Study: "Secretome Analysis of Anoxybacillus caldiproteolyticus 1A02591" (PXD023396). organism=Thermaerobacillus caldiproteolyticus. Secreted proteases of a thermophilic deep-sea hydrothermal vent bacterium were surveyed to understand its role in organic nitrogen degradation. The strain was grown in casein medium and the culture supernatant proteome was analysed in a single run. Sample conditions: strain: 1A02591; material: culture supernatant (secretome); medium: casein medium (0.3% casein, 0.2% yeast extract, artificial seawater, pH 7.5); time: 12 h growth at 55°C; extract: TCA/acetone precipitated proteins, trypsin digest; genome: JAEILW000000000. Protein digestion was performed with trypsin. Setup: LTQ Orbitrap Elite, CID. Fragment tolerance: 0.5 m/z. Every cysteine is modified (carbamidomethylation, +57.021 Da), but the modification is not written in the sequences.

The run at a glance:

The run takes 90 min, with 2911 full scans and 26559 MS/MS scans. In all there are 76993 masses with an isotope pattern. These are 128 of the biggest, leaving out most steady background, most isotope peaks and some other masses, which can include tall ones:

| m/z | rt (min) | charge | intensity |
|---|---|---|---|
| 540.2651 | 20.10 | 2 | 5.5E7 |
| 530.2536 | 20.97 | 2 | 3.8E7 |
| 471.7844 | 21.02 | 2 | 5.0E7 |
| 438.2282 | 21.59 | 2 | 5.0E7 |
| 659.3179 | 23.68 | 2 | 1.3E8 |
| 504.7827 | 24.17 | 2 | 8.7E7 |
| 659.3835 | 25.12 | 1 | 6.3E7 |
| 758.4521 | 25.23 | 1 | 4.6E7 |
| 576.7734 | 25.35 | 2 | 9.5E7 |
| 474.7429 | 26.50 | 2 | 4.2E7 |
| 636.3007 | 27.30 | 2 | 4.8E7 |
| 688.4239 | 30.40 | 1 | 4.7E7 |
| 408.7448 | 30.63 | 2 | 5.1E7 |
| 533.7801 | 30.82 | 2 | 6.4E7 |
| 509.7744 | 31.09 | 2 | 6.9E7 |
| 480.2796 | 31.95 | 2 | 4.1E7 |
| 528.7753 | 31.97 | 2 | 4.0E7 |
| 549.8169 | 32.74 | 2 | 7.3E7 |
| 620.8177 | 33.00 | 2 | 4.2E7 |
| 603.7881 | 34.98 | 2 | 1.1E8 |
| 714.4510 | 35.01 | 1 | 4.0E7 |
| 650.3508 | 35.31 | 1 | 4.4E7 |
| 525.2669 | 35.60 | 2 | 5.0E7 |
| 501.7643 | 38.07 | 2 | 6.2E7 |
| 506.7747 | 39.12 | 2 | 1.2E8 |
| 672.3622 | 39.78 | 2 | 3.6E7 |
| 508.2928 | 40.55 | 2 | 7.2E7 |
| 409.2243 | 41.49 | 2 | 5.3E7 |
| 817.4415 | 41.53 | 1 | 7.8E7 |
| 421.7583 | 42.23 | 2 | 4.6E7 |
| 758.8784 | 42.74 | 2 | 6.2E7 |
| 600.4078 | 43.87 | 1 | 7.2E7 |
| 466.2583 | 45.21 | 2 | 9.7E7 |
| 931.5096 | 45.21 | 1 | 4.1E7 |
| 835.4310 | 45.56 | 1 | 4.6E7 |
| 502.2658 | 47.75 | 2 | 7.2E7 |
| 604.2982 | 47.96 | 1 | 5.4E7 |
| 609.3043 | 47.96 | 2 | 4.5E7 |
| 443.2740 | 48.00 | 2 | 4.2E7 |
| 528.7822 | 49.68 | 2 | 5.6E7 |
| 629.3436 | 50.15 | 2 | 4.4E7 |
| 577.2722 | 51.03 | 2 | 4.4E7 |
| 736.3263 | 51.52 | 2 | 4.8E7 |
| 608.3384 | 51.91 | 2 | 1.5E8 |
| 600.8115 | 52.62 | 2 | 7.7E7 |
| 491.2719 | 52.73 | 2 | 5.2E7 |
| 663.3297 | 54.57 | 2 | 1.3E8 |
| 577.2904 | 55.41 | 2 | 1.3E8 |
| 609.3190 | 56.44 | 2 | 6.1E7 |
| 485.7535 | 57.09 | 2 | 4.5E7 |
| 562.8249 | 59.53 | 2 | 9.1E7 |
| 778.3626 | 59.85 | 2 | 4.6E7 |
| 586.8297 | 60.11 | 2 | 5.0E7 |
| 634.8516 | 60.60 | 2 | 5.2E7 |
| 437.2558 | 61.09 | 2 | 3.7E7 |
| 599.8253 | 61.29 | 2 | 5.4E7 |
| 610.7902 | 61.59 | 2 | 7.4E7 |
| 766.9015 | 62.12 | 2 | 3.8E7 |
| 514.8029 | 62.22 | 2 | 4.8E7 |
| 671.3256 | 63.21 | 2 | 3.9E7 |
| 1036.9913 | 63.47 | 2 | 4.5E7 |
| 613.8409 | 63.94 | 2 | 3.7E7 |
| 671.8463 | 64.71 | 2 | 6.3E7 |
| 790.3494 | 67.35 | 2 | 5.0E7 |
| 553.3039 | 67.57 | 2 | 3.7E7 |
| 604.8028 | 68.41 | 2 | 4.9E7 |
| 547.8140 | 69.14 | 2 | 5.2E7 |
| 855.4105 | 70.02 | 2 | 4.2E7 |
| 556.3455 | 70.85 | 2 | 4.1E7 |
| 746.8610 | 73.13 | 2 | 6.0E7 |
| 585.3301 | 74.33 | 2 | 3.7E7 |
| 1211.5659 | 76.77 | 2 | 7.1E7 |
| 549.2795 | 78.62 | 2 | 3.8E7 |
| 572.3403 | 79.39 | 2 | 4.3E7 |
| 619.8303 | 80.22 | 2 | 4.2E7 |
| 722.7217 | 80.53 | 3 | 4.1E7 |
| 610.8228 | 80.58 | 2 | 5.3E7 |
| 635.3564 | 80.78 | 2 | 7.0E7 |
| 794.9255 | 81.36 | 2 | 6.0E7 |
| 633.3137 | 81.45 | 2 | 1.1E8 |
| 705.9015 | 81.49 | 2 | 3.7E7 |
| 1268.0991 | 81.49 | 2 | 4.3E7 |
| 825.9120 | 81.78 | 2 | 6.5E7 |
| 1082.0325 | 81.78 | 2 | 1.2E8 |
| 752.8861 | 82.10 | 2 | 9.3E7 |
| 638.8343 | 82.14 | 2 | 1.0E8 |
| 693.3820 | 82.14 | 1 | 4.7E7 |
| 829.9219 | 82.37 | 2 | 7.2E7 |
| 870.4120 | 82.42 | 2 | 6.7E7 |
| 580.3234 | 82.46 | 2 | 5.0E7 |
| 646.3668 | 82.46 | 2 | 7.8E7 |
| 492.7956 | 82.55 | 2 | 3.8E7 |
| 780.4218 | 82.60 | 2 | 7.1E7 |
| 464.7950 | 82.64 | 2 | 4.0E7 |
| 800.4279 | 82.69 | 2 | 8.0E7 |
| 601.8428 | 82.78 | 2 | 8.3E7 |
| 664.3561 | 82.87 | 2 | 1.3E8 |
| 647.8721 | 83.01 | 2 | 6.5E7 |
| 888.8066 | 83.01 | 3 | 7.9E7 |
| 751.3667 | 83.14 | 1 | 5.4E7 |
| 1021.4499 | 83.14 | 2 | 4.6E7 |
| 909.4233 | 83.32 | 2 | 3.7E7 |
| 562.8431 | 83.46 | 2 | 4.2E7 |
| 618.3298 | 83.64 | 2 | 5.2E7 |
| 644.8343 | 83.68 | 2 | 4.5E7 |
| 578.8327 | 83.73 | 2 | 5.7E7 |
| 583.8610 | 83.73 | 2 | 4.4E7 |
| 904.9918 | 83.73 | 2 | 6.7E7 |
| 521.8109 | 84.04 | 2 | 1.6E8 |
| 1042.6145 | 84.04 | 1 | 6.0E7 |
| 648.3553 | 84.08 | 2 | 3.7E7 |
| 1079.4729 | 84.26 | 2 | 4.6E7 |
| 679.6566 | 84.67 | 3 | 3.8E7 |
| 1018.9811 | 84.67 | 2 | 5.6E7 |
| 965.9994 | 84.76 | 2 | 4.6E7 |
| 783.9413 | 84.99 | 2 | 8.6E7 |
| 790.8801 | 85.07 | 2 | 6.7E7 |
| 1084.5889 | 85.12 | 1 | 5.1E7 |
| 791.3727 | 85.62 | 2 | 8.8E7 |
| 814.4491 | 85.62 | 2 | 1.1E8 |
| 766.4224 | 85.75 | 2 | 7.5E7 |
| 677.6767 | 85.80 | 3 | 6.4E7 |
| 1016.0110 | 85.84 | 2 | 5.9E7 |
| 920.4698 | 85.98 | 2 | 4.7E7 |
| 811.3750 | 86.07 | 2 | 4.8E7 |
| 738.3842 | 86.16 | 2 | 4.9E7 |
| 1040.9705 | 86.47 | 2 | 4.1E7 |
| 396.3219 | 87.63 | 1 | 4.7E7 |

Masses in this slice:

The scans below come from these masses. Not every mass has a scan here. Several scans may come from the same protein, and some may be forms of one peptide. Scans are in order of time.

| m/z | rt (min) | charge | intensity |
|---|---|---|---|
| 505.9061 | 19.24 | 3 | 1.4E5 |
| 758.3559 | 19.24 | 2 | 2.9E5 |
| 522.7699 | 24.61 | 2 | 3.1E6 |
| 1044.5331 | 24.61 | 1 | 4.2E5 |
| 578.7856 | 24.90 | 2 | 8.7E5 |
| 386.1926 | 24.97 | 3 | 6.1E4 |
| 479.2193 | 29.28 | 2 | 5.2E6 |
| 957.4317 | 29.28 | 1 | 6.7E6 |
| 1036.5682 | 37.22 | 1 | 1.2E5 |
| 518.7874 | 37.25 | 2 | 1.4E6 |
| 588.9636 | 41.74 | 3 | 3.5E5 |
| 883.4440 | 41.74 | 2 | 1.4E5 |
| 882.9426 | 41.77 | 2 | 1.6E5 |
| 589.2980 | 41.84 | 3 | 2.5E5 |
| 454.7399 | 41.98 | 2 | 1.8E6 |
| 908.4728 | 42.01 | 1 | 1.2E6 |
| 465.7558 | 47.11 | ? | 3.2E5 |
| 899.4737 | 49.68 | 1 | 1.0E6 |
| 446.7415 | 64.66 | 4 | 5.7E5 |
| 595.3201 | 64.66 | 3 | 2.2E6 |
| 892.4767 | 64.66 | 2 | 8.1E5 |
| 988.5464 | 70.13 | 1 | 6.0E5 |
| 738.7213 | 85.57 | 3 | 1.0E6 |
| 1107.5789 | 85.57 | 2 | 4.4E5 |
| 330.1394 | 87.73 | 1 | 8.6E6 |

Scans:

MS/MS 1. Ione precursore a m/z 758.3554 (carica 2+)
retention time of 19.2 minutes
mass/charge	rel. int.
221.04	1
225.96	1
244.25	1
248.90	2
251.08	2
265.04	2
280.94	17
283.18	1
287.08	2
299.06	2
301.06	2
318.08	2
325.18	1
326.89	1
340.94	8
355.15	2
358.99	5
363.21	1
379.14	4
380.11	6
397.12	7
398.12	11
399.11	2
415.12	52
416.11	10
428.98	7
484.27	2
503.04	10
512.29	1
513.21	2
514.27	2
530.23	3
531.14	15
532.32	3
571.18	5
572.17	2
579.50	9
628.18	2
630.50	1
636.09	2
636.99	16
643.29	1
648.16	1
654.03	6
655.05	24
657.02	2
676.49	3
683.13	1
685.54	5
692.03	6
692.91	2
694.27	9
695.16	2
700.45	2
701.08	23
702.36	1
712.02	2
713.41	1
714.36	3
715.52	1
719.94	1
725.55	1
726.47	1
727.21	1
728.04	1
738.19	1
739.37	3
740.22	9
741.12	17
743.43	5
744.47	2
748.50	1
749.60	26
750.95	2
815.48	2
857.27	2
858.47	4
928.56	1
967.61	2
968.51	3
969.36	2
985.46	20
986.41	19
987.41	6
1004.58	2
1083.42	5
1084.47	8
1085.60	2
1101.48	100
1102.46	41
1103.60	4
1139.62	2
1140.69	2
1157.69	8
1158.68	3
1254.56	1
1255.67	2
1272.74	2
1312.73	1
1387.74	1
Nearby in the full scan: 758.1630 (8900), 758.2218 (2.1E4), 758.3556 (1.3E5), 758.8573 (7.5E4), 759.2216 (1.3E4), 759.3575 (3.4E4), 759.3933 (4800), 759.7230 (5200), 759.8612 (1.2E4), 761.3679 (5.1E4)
Proposed peptide: DKDGDGLREDPNGK
Conf.: very likely
Annotation:
| m/z | ion |
|---|---|
| 358.99 | b3 |
| 397.12 | y4-H2O |
| 398.12 | b4-H2O or y4-NH3 |
| 415.12 | y4 |
| 416.11 | b4 |
| 503.04 | a5 |
| 530.23 | y5 |
| 531.14 | b5 |
| 532.32 | b5 13C |
| 571.18 | b6-NH3 |
| 572.17 | b6-NH3 13C |
| 579.50 | y11 2+ |
| 636.99 | y12 2+ |
| 701.08 | y13 2+ or b7 |
| 749.60 | precursor-H2O 2+ |
| 857.27 | b8 |
| 985.46 | y9 |
| 986.41 | b9 |
| 987.41 | b9 13C |
| 1084.47 | b10-NH3 |
| 1085.60 | b10-NH3 13C |
| 1101.48 | b10 |
| 1102.46 | b10 13C |

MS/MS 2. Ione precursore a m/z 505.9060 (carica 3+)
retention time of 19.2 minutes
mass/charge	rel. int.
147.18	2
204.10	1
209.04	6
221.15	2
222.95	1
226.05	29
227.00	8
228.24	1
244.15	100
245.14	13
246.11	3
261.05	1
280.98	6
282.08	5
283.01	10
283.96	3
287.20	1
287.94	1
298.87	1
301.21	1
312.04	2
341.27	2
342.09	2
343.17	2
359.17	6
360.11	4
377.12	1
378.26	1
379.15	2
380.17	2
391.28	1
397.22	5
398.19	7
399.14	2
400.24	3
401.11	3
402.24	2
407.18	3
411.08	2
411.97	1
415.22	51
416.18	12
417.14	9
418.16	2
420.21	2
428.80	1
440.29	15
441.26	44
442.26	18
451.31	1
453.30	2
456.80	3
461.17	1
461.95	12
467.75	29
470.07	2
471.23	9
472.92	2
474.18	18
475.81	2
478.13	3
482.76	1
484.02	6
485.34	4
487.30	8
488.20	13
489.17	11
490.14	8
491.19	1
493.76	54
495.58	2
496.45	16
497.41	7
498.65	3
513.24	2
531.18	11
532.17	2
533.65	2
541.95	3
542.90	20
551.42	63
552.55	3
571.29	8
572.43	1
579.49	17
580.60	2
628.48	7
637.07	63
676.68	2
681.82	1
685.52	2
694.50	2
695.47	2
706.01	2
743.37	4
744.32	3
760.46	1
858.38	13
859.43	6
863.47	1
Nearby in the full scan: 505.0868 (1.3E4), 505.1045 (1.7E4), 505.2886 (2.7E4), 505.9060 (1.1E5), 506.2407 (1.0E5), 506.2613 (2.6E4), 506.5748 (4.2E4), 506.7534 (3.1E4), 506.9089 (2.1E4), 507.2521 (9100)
Same neutral mass as scan 1, at another charge and at about the same time. Shared peaks include that scan's b3, b5, y4, y11 2+ and y12 2+.
Proposed peptide: DKDGDGLREDPNGK
Conf.: near certain
Annotation:
| m/z | ion |
|---|---|
| 147.18 | y1 |
| 226.05 | b2-H2O |
| 244.15 | b2 |
| 359.17 | b3 |
| 397.22 | y4-H2O |
| 415.22 | y4 |
| 467.75 | y13 3+ |
| 493.76 | b9 2+ or y9 2+ |
| 531.18 | b5 |
| 532.17 | b5 13C |
| 551.42 | b10 2+ |
| 579.49 | y11 2+ |
| 637.07 | y12 2+ |
| 685.52 | b13 2+ |

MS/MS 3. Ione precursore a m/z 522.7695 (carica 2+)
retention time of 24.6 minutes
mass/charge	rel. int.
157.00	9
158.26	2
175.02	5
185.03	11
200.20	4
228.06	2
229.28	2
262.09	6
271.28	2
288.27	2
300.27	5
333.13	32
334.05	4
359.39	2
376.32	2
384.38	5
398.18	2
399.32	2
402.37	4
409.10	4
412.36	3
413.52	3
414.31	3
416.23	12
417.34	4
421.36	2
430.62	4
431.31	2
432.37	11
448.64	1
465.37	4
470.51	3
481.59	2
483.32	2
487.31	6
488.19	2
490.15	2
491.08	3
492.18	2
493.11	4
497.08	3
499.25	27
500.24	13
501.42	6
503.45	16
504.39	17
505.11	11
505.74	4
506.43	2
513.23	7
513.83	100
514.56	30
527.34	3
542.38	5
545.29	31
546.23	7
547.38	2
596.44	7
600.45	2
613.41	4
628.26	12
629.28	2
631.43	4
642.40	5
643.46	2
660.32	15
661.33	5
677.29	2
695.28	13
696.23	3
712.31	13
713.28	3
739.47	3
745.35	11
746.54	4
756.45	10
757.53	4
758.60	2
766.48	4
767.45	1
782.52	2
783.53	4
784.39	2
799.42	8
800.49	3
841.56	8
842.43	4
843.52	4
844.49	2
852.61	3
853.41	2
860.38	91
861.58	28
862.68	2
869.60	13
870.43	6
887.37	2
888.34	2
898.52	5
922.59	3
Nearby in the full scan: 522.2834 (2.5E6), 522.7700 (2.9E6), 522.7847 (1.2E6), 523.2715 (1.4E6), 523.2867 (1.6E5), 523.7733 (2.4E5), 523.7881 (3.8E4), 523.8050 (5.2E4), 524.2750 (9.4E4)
Proposed peptide: AIDNQAVADK
Conf.: near certain
Annotation:
| m/z | ion |
|---|---|
| 157.00 | a2 |
| 185.03 | b2 |
| 262.09 | y2 |
| 300.27 | b3 |
| 333.13 | y3 |
| 432.37 | y4 |
| 503.45 | y5 |
| 513.83 | precursor-H2O 2+ |
| 514.56 | precursor-NH3 2+ |
| 542.38 | b5 |
| 695.28 | b7-NH3 |
| 696.23 | b7-NH3 13C |
| 712.31 | b7 |
| 713.28 | b7 13C |
| 745.35 | y7 |
| 746.54 | y7 13C |
| 860.38 | y8 |
| 861.58 | y8 13C |
| 898.52 | b9 |

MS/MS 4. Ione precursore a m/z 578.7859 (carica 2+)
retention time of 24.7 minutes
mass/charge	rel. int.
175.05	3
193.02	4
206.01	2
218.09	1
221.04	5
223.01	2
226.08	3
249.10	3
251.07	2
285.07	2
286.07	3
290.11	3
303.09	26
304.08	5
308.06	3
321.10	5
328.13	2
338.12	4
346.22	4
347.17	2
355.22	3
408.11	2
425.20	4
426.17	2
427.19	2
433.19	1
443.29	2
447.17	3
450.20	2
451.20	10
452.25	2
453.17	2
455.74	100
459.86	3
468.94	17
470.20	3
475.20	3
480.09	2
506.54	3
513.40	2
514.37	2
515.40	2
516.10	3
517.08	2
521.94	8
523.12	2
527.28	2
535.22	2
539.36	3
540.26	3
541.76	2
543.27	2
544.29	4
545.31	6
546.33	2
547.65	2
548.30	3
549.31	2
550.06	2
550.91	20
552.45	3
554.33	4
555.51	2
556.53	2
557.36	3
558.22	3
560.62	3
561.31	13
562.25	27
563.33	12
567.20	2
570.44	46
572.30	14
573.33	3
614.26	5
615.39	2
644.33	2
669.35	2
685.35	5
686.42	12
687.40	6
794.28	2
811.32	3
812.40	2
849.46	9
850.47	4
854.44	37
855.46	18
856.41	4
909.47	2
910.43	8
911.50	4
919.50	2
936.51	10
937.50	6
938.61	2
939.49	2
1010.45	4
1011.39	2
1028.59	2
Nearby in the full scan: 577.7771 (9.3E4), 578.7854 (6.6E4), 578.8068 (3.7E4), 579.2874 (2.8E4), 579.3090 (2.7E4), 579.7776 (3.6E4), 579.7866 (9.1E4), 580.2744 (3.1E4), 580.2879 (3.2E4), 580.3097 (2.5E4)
Proposed peptide: GYSYNPEKAK
Conf.: near certain
Annotation:
| m/z | ion |
|---|---|
| 193.02 | a2 |
| 221.04 | b2 |
| 290.11 | b3-H2O |
| 308.06 | b3 |
| 346.22 | y3 |
| 443.29 | a4 |
| 468.94 | y8 2+ |
| 475.20 | y4 |
| 554.33 | y5-H2O |
| 572.30 | y5 |
| 573.33 | y5 13C |
| 669.35 | y6-NH3 |
| 686.42 | y6 |
| 687.40 | y6 13C |
| 811.32 | b7 |
| 812.40 | b7 13C |
| 849.46 | y7 |
| 850.47 | y7 13C |
| 919.50 | y8-NH3 |
| 936.51 | y8 |
| 937.50 | y8 13C |
| 1010.45 | b9 |
| 1011.39 | b9 13C |

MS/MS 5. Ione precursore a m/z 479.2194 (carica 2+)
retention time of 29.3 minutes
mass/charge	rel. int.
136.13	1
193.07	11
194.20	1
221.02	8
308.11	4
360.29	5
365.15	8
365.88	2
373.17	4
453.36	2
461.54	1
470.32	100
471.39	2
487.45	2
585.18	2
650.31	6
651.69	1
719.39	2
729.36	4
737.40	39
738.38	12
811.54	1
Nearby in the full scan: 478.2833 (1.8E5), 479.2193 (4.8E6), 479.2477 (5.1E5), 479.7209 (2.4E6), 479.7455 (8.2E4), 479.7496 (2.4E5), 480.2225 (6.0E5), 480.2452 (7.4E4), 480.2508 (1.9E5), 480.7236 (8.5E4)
Compared with scan 4, this peptide measures about 199.13 Da lighter. Recurring here: that scan's b2 and b3. Shifted by that mass: scan 4's y5 to 373.17 (y3 here), y7 to 650.31 (y5 here), y8 to 737.40 (y6 here).
Proposed peptide: GYSYNPEK
Conf.: near certain
Annotation:
| m/z | ion |
|---|---|
| 136.13 | imm(Y) |
| 193.07 | a2 |
| 221.02 | b2 |
| 308.11 | b3 |
| 360.29 | y6-H2O 2+ |
| 373.17 | y3 |
| 470.32 | precursor-H2O 2+ |
| 585.18 | b5 |
| 650.31 | y5 |
| 719.39 | y6-H2O |
| 737.40 | y6 |
| 738.38 | y6 13C |

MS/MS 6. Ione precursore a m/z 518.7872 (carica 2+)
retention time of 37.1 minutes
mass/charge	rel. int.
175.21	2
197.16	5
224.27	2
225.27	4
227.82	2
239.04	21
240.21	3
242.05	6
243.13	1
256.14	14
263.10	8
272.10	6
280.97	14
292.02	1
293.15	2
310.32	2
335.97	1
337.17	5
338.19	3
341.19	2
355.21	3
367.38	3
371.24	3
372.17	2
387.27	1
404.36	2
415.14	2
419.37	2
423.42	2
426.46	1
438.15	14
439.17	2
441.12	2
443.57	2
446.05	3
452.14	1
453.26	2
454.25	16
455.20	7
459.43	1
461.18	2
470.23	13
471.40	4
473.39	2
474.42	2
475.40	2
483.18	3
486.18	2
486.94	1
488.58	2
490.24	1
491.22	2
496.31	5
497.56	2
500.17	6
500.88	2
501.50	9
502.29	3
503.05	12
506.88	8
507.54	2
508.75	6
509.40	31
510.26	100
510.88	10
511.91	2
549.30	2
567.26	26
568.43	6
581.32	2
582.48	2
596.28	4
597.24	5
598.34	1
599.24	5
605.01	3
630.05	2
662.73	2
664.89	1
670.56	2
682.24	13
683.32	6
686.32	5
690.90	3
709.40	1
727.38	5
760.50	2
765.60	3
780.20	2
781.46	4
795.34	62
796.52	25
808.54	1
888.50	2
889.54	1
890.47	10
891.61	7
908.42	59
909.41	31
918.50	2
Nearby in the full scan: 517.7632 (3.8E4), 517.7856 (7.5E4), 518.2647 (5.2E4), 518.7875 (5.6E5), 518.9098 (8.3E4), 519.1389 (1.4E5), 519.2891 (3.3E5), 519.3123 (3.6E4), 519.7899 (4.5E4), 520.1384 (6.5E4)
Proposed peptide: KLLDEAGYK
Conf.: near certain
Annotation:
| m/z | ion |
|---|---|
| 242.05 | b2 |
| 337.17 | b3-H2O |
| 355.21 | b3 |
| 438.15 | y4 |
| 439.17 | y4 13C |
| 453.26 | b4-NH3 |
| 470.23 | b4 |
| 471.40 | b4 13C |
| 509.40 | precursor-H2O 2+ |
| 549.30 | y5-H2O |
| 567.26 | y5 |
| 568.43 | y5 13C |
| 599.24 | b5 |
| 682.24 | y6 |
| 683.32 | y6 13C |
| 727.38 | b7 |
| 795.34 | y7 |
| 796.52 | y7 13C |
| 890.47 | b8 |
| 891.61 | b8 13C |
| 908.42 | y8 |
| 909.41 | y8 13C |

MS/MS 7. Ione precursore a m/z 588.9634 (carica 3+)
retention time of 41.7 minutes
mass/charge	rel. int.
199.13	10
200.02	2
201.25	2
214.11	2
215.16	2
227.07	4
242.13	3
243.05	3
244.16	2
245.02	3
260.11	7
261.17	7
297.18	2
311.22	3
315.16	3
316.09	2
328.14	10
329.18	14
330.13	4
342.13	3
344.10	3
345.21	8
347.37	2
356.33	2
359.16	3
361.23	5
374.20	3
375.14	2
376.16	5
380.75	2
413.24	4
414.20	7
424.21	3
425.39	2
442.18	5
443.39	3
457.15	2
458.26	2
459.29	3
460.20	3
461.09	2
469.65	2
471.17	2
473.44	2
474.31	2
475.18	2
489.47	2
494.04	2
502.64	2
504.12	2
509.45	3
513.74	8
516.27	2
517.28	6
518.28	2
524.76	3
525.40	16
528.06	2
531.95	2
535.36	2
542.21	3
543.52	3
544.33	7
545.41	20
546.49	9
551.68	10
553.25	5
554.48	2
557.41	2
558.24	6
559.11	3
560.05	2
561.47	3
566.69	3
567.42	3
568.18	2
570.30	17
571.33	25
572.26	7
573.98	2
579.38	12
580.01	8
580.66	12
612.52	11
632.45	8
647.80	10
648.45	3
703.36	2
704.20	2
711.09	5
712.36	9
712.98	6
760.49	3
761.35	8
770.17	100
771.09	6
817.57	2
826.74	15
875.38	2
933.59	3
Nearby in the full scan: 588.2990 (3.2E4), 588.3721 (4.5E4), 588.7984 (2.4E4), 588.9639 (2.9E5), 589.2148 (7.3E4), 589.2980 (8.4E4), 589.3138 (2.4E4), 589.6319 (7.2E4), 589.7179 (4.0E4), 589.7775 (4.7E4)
Proposed peptide: LLDEAGYKDKDGDGLR
Conf.: near certain
Annotation:
| m/z | ion |
|---|---|
| 199.13 | a2 |
| 328.14 | y3-NH3 |
| 342.13 | b3 |
| 345.21 | y3 |
| 471.17 | b4 |
| 517.28 | y5 |
| 518.28 | y5 13C |
| 542.21 | b5 |
| 551.68 | y15 3+ |
| 571.33 | a6 |
| 612.52 | y11 2+ |
| 632.45 | y6 |
| 647.80 | y12 2+ |
| 712.36 | y13 2+ |
| 760.49 | y7 |
| 770.17 | y14 2+ |
| 826.74 | y15 2+ |

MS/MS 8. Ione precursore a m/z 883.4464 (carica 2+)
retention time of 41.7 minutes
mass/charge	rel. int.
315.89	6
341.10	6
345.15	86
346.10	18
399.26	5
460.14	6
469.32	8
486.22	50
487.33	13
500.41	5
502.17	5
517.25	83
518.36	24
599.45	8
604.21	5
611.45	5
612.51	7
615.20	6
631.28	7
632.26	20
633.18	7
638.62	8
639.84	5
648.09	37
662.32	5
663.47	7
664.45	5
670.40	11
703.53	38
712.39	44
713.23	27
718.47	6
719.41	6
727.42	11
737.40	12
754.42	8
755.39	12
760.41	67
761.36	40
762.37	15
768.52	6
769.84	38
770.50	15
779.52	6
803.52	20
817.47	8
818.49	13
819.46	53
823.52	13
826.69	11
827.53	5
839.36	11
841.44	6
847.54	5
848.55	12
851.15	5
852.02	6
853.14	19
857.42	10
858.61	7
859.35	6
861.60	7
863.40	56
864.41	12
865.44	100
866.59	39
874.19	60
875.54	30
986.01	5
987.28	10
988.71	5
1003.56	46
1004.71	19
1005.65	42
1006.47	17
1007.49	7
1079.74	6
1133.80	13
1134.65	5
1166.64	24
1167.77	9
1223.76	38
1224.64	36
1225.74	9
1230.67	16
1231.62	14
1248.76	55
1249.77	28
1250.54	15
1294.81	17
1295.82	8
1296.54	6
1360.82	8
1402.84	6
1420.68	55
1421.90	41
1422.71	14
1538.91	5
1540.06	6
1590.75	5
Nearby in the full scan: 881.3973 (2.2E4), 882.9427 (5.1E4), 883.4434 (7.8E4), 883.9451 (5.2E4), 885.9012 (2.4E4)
Proposed peptide: LLDEAGYKDKDGDGLR at M+1
Conf.: near certain
Annotation:
| m/z | ion |
|---|---|
| 345.15 | y3 |
| 460.14 | y4 |
| 500.41 | y5-NH3 |
| 517.25 | y5 |
| 518.36 | y5 13C |
| 599.45 | b6 |
| 612.51 | y11 2+ |
| 632.26 | y6 |
| 633.18 | y6 13C |
| 648.09 | y12 2+ |
| 712.39 | y13 2+ |
| 760.41 | y7 |
| 761.36 | y7 13C |
| 769.84 | y14 2+ |
| 826.69 | y15 2+ |
| 857.42 | y8-H2O |
| 858.61 | y8-H2O 13C |
| 874.19 | precursor-H2O 2+ |
| 875.54 | y8 |
| 1003.56 | y9 |
| 1004.71 | y9 13C |
| 1005.65 | b9 |
| 1006.47 | b9 13C |
| 1133.80 | b10 |
| 1134.65 | b10 13C |
| 1166.64 | y10 |
| 1167.77 | y10 13C |
| 1223.76 | y11 |
| 1224.64 | y11 13C |
| 1230.67 | b11-H2O |
| 1248.76 | b11 |
| 1249.77 | b11 13C |
| 1294.81 | y12 |
| 1295.82 | y12 13C |
| 1402.84 | b13-H2O |
| 1420.68 | b13 |
| 1538.91 | y14 |
| 1540.06 | y14 13C |
| 1590.75 | b15 |

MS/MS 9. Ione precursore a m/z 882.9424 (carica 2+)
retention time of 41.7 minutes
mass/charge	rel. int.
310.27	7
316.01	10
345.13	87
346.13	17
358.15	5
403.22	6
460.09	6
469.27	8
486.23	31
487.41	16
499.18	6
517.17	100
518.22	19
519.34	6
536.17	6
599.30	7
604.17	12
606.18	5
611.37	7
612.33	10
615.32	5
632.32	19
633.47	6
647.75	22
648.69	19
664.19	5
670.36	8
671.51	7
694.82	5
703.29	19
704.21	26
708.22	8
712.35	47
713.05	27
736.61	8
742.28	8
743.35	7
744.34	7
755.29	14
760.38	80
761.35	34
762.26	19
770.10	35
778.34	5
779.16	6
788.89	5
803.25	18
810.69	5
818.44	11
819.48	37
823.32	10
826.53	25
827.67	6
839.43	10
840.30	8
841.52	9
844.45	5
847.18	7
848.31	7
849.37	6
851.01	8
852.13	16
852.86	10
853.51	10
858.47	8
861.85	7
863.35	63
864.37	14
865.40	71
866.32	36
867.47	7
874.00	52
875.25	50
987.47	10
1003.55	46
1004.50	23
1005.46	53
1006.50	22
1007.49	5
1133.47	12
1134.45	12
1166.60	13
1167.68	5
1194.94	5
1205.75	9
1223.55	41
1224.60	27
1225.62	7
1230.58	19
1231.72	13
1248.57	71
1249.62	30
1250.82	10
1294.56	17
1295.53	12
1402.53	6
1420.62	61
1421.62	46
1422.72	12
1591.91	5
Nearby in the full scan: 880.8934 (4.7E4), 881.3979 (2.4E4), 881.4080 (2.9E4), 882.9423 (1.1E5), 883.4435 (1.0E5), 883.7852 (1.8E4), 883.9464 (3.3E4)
Same neutral mass as scan 7, at another charge and at about the same time. Recurring here: that scan's y5, y6, y7, y11 2+, y12 2+, y13 2+, y14 2+ and y15 2+.
Proposed peptide: LLDEAGYKDKDGDGLR
Conf.: near certain
Annotation:
| m/z | ion |
|---|---|
| 345.13 | y3 |
| 460.09 | y4 |
| 499.18 | y5-H2O |
| 517.17 | y5 |
| 518.22 | y5 13C |
| 599.30 | b6 |
| 612.33 | y11 2+ |
| 615.32 | y6-NH3 |
| 632.32 | y6 |
| 633.47 | y6 13C |
| 647.75 | y12 2+ |
| 712.35 | y13 2+ |
| 742.28 | y7-H2O |
| 744.34 | b7-H2O |
| 760.38 | y7 |
| 761.35 | y7 13C |
| 770.10 | y14 2+ |
| 826.53 | y15 2+ |
| 874.00 | precursor-H2O 2+ |
| 875.25 | y8 |
| 987.47 | b9-H2O |
| 1003.55 | y9 |
| 1004.50 | y9 13C |
| 1005.46 | b9 |
| 1006.50 | b9 13C |
| 1133.47 | b10 |
| 1166.60 | y10 |
| 1167.68 | y10 13C |
| 1223.55 | y11 |
| 1224.60 | y11 13C |
| 1230.58 | b11-H2O |
| 1231.72 | b11-H2O 13C |
| 1248.57 | b11 |
| 1249.62 | b11 13C |
| 1294.56 | y12 |
| 1295.53 | y12 13C |
| 1402.53 | b13-H2O |
| 1420.62 | b13 |
| 1421.62 | b13 13C |

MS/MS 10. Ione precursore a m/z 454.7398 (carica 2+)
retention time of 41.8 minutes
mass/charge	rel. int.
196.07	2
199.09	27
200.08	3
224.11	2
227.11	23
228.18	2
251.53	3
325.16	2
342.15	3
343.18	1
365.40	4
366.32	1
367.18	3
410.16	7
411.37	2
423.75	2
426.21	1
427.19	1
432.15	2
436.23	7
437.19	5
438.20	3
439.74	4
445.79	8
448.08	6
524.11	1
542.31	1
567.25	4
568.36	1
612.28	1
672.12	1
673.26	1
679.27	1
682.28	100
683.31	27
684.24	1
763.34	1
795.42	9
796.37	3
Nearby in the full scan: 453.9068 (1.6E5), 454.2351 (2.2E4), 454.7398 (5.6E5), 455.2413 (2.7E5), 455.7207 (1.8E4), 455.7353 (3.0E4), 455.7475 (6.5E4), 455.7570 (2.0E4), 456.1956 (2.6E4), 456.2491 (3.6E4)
Relative to scan 6, this peptide measures about 128.09 Da lighter. Recurring here: that scan's y5, y6 and y7. Shifted by that mass: that scan's b3 to 227.11 (b2 here), b4 to 342.15 (b3 here).
Proposed peptide: LLDEAGYK
Conf.: near certain
Annotation:
| m/z | ion |
|---|---|
| 199.09 | a2 |
| 227.11 | b2 |
| 325.16 | b3-NH3 |
| 342.15 | b3 |
| 367.18 | y3 |
| 445.79 | precursor-H2O 2+ |
| 567.25 | y5 |
| 568.36 | y5 13C |
| 682.28 | y6 |
| 683.31 | y6 13C |
| 795.42 | y7 |
| 796.37 | y7 13C |

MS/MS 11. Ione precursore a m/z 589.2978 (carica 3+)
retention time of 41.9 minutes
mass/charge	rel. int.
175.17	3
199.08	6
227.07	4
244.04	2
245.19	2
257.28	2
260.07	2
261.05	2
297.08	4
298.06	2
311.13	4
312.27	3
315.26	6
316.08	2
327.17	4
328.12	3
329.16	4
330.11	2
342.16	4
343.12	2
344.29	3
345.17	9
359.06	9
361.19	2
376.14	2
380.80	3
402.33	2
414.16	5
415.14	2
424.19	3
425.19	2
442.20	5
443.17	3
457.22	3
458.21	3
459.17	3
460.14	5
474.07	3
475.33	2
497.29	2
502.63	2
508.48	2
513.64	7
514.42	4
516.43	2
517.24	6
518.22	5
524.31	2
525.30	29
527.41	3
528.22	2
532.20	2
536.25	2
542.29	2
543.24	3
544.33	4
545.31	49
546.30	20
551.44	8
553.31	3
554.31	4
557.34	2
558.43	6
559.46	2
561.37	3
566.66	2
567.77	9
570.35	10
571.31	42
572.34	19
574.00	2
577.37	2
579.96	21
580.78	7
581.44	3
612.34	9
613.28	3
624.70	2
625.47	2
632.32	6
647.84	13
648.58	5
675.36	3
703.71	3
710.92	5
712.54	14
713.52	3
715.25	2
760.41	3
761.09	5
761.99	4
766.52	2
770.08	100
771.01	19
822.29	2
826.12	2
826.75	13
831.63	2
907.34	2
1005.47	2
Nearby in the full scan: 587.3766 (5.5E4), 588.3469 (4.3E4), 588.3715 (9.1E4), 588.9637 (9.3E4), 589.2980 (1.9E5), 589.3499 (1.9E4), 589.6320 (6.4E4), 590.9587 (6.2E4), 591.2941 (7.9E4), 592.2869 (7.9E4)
Proposed peptide: LLDEAGYKDKDGDGLR at M+1
Conf.: near certain
Annotation:
| m/z | ion |
|---|---|
| 175.17 | y1 |
| 227.07 | b2 |
| 342.16 | b3 |
| 345.17 | y3 |
| 460.14 | y4 |
| 517.24 | y5 |
| 542.29 | b5 |
| 545.31 | y15-H2O 3+ |
| 567.77 | b10 2+ |
| 571.31 | a6 |
| 612.34 | y11 2+ |
| 632.32 | y6 |
| 647.84 | y12 2+ |
| 712.54 | y13 2+ |
| 760.41 | y7 |
| 770.08 | y14 2+ |
| 826.75 | y15 2+ |
| 1005.47 | b9 |

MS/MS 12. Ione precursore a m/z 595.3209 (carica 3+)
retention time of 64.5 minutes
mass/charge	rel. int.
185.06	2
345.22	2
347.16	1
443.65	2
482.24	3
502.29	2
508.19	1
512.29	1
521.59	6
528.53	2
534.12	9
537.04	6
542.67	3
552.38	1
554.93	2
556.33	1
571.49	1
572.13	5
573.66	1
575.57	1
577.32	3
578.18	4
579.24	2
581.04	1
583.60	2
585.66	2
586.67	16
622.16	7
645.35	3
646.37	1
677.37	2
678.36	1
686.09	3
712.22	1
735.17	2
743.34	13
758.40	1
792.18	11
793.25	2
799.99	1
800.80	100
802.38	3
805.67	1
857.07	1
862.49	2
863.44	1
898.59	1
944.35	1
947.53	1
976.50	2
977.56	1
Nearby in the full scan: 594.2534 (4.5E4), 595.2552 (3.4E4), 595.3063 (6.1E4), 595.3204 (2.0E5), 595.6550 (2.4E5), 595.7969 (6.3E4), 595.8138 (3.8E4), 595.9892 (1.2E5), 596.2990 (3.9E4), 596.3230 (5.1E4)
Proposed peptide: AIDNQAVADKLYHGLR
Conf.: near certain
Annotation:
| m/z | ion |
|---|---|
| 482.24 | y4 |
| 534.12 | y14 3+ |
| 537.04 | y9 2+ |
| 577.32 | y10-H2O 2+ |
| 586.67 | y10 2+ |
| 622.16 | y11 2+ |
| 645.35 | y5 |
| 646.37 | y5 13C |
| 686.09 | y12 2+ |
| 743.34 | y13 2+ |
| 792.18 | y14-NH3 2+ |
| 800.80 | y14 2+ |

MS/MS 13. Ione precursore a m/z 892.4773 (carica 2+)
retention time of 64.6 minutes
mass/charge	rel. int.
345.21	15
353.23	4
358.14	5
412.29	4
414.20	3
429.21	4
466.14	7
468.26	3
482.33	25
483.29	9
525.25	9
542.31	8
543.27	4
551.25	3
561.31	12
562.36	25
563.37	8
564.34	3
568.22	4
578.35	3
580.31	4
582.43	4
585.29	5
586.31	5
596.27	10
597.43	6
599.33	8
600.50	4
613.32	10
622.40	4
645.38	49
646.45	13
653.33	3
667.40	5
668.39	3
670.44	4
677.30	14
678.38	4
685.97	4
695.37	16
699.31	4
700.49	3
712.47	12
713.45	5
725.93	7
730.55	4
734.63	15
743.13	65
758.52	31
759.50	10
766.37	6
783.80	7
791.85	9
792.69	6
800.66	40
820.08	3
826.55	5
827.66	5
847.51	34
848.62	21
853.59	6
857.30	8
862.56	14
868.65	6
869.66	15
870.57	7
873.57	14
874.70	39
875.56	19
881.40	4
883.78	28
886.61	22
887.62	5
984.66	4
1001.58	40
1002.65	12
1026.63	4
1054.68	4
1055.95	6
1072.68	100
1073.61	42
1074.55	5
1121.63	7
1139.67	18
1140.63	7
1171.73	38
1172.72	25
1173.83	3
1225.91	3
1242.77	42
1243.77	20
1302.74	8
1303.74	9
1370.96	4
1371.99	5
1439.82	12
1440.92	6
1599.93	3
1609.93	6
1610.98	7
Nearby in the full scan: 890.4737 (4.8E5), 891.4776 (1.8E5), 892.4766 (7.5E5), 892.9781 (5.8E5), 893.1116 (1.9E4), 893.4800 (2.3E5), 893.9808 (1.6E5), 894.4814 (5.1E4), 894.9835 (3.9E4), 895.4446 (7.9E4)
Same neutral mass as scan 12, in a different charge state and at about the same time. Recurring here: that scan's y4, y5, y12 2+, y13 2+ and y14 2+.
Proposed peptide: AIDNQAVADKLYHGLR
Conf.: near certain
Annotation:
| m/z | ion |
|---|---|
| 345.21 | y3 |
| 414.20 | b4 |
| 482.33 | y4 |
| 483.29 | y4 13C |
| 525.25 | b5-NH3 |
| 542.31 | b5 |
| 585.29 | a6 |
| 596.27 | b6-NH3 |
| 613.32 | b6 |
| 645.38 | y5 |
| 646.45 | y5 13C |
| 685.97 | y12 2+ |
| 695.37 | b7-NH3 |
| 712.47 | b7 |
| 713.45 | b7 13C |
| 743.13 | y13 2+ |
| 758.52 | y6 |
| 759.50 | y6 13C |
| 766.37 | b8-NH3 |
| 800.66 | y14 2+ |
| 868.65 | y7-H2O |
| 869.66 | y7-NH3 |
| 881.40 | b9-NH3 |
| 883.78 | precursor-H2O 2+ |
| 886.61 | y7 |
| 887.62 | y7 13C |
| 984.66 | y8-NH3 |
| 1001.58 | y8 |
| 1002.65 | y8 13C |
| 1026.63 | b10 |
| 1054.68 | y9-H2O |
| 1072.68 | y9 |
| 1073.61 | y9 13C |
| 1121.63 | b11-H2O |
| 1139.67 | b11 |
| 1140.63 | b11 13C |
| 1171.73 | y10 |
| 1172.72 | y10 13C |
| 1242.77 | y11 |
| 1243.77 | y11 13C |
| 1302.74 | b12 |
| 1370.96 | y12 |
| 1439.82 | b13 |
| 1440.92 | b13 13C |
| 1599.93 | y14 |
| 1609.93 | b15 |
| 1610.98 | b15 13C |

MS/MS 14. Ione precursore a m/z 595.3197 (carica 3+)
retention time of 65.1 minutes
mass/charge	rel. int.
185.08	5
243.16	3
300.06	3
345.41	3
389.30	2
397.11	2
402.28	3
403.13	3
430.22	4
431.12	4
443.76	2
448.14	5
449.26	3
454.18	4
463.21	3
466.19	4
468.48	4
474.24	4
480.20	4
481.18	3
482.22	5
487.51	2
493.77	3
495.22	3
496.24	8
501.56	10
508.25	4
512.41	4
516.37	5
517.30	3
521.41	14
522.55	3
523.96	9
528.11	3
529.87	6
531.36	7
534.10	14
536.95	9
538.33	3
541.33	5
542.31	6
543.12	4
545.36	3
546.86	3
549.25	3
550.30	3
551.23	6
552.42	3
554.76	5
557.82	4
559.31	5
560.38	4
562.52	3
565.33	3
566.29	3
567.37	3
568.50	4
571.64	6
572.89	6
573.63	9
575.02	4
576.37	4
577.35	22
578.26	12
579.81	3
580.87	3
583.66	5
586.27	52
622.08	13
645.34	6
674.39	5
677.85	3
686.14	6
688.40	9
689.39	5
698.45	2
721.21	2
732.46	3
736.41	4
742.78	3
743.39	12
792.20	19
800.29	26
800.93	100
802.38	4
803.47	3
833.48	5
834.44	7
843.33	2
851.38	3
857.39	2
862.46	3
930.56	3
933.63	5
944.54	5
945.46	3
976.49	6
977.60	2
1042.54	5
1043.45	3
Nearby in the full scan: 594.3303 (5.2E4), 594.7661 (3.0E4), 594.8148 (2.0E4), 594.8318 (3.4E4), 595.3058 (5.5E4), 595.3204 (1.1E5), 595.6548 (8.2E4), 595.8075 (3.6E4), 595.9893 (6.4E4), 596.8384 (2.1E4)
Same neutral mass as scan 13, at another charge and at about the same time. The peaks in common include that scan's b5, y4, y5, y13 2+ and y14 2+.
Proposed peptide: AIDNQAVADKLYHGLR
Conf.: near certain
Annotation:
| m/z | ion |
|---|---|
| 185.08 | b2 |
| 300.06 | b3 |
| 482.22 | y4 |
| 501.56 | y8 2+ |
| 534.10 | y14 3+ |
| 536.95 | y9 2+ |
| 542.31 | b5 |
| 577.35 | y10-H2O 2+ |
| 586.27 | y10 2+ |
| 622.08 | y11 2+ |
| 645.34 | y5 |
| 743.39 | y13 2+ |
| 800.29 | y14 2+ |

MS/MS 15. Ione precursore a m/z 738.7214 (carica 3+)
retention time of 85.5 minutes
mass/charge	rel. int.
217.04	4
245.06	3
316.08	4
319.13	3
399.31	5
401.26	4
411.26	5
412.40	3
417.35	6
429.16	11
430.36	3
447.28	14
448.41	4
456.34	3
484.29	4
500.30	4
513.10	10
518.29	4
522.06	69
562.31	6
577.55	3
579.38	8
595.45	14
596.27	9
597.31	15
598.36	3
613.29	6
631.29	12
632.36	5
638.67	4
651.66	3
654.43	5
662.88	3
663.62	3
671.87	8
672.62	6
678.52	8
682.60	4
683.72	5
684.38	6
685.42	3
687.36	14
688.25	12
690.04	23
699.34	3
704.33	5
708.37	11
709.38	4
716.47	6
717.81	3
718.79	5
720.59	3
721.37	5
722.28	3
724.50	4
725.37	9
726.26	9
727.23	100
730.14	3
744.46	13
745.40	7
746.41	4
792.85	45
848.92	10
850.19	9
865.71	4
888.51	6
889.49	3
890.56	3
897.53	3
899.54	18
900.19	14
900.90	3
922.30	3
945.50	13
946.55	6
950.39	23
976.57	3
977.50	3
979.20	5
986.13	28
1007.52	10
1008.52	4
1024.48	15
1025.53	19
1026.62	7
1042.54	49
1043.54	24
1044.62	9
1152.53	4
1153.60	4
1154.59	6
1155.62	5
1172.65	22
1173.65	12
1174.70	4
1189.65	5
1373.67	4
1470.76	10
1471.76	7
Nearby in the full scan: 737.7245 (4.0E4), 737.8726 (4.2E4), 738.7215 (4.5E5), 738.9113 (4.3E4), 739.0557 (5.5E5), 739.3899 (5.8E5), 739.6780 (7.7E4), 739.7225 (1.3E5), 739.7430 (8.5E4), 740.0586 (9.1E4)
Proposed peptide: FPATTLIPPSFPGYYDKTAK
Conf.: near certain
Annotation:
| m/z | ion |
|---|---|
| 245.06 | b2 |
| 319.13 | y3 |
| 399.31 | b4-H2O |
| 417.35 | b4 |
| 447.28 | y4 |
| 448.41 | y4 13C |
| 500.30 | b5-H2O |
| 518.29 | b5 |
| 522.06 | y9 2+ |
| 562.31 | y5 |
| 595.45 | y10 2+ |
| 631.29 | b6 |
| 632.36 | b6 13C |
| 687.36 | y12 2+ |
| 690.04 | y19 3+ |
| 708.37 | y6-NH3 |
| 709.38 | y6-NH3 13C |
| 716.47 | a7 |
| 725.37 | y6 |
| 744.46 | b7 |
| 792.85 | y14 2+ |
| 848.92 | y15 2+ |
| 888.51 | y7 |
| 889.49 | y7 13C |
| 899.54 | y16 2+ |
| 945.50 | y8 |
| 946.55 | y8 13C |
| 950.39 | y17 2+ |
| 1007.52 | b10-H2O |
| 1008.52 | b10-H2O 13C |
| 1024.48 | y9-H2O |
| 1042.54 | y9 |
| 1043.54 | y9 13C |
| 1154.59 | b11-H2O |
| 1155.62 | b11-H2O 13C |
| 1172.65 | b11 |
| 1173.65 | b11 13C |
| 1189.65 | y10 |
| 1373.67 | y12 |
| 1470.76 | y13 |

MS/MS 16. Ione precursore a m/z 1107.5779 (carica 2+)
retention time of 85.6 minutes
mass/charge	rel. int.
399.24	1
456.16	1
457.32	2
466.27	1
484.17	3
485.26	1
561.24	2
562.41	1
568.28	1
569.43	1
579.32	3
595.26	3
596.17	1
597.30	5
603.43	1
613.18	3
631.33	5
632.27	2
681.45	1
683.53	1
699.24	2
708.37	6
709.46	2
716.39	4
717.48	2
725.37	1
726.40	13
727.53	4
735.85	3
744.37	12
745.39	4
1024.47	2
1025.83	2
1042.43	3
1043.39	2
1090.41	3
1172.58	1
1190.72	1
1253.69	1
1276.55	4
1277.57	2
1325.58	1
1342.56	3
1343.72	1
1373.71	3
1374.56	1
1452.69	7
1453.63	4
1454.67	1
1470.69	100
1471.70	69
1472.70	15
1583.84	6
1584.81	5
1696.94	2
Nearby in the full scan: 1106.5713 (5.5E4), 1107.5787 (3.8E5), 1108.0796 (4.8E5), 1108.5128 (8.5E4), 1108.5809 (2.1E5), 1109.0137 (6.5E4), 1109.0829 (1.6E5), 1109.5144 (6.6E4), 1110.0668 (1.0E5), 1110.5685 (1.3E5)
The same neutral mass as scan 15, in a different charge state and at about the same time. Recurring here: that scan's b6, b7, y6, y9, y10 2+, y12 and y13.
Proposed peptide: FPATTLIPPSFPGYYDKTAK
Conf.: very likely
Annotation:
| m/z | ion |
|---|---|
| 595.26 | y10 2+ |
| 613.18 | b6-H2O |
| 631.33 | b6 |
| 632.27 | b6 13C |
| 708.37 | y6-NH3 |
| 709.46 | y6-NH3 13C |
| 716.39 | a7 |
| 725.37 | y6 |
| 726.40 | b7-H2O |
| 727.53 | b7-H2O 13C |
| 735.85 | y13 2+ |
| 744.37 | b7 |
| 745.39 | b7 13C |
| 1024.47 | y9-H2O |
| 1042.43 | y9 |
| 1043.39 | y9 13C |
| 1276.55 | y11 |
| 1277.57 | y11 13C |
| 1373.71 | y12 |
| 1374.56 | y12 13C |
| 1452.69 | y13-H2O |
| 1470.69 | y13 |
| 1471.70 | y13 13C |
| 1583.84 | y14 |
| 1584.81 | y14 13C |

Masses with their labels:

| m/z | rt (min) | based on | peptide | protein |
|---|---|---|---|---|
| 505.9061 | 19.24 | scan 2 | DKDGDGLREDPNGK | Peptide/nickel transport system substrate-binding protein (A0A7W0C114) |
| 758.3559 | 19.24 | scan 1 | DKDGDGLREDPNGK | Peptide/nickel transport system substrate-binding protein (A0A7W0C114) |
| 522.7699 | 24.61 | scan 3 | AIDNQAVADK | Peptide/nickel transport system substrate-binding protein (A0A7W0C114) |
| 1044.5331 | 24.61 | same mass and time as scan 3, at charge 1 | AIDNQAVADK | Peptide/nickel transport system substrate-binding protein (A0A7W0C114) |
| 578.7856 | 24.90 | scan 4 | GYSYNPEKAK | Peptide/nickel transport system substrate-binding protein (A0A7W0C114) |
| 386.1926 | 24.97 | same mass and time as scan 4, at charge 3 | GYSYNPEKAK | Peptide/nickel transport system substrate-binding protein (A0A7W0C114) |
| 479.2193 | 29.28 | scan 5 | GYSYNPEK | Peptide/nickel transport system substrate-binding protein (A0A7W0C114) |
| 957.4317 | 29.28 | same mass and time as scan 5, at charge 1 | GYSYNPEK | Peptide/nickel transport system substrate-binding protein (A0A7W0C114) |
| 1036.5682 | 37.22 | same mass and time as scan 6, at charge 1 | KLLDEAGYK | Peptide/nickel transport system substrate-binding protein (A0A7W0C114) |
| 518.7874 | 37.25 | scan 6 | KLLDEAGYK | Peptide/nickel transport system substrate-binding protein (A0A7W0C114) |
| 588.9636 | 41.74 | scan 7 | LLDEAGYKDKDGDGLR | Peptide/nickel transport system substrate-binding protein (A0A7W0C114) |
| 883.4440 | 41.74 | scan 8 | LLDEAGYKDKDGDGLR at M+1 | Peptide/nickel transport system substrate-binding protein (A0A7W0C114) |
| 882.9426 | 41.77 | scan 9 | LLDEAGYKDKDGDGLR | Peptide/nickel transport system substrate-binding protein (A0A7W0C114) |
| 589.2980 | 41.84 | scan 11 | LLDEAGYKDKDGDGLR at M+1 | Peptide/nickel transport system substrate-binding protein (A0A7W0C114) |
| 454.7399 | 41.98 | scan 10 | LLDEAGYK | Peptide/nickel transport system substrate-binding protein (A0A7W0C114) |
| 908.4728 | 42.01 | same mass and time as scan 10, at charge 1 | LLDEAGYK | Peptide/nickel transport system substrate-binding protein (A0A7W0C114) |
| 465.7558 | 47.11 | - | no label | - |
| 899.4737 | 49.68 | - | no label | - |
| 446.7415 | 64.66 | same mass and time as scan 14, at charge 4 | AIDNQAVADKLYHGLR | Peptide/nickel transport system substrate-binding protein (A0A7W0C114) |
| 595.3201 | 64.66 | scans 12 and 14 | AIDNQAVADKLYHGLR | Peptide/nickel transport system substrate-binding protein (A0A7W0C114) |
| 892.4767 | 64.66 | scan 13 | AIDNQAVADKLYHGLR | Peptide/nickel transport system substrate-binding protein (A0A7W0C114) |
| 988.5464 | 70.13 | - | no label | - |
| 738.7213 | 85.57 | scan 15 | FPATTLIPPSFPGYYDKTAK | Peptide/nickel transport system substrate-binding protein (A0A7W0C114) |
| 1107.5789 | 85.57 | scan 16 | FPATTLIPPSFPGYYDKTAK | Peptide/nickel transport system substrate-binding protein (A0A7W0C114) |
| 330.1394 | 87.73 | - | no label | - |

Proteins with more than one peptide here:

- Scans 1, 2, 3, 4, 5, 6, 7, 8, 9, 10, 11, 12, 13, 14, 15 and 16: 9 peptides of Peptide/nickel transport system substrate-binding protein (HNR31_003217, A0A7W0C114, Thermaerobacillus caldiproteolyticus). These scans cover residues 359-427 of its 597 residues.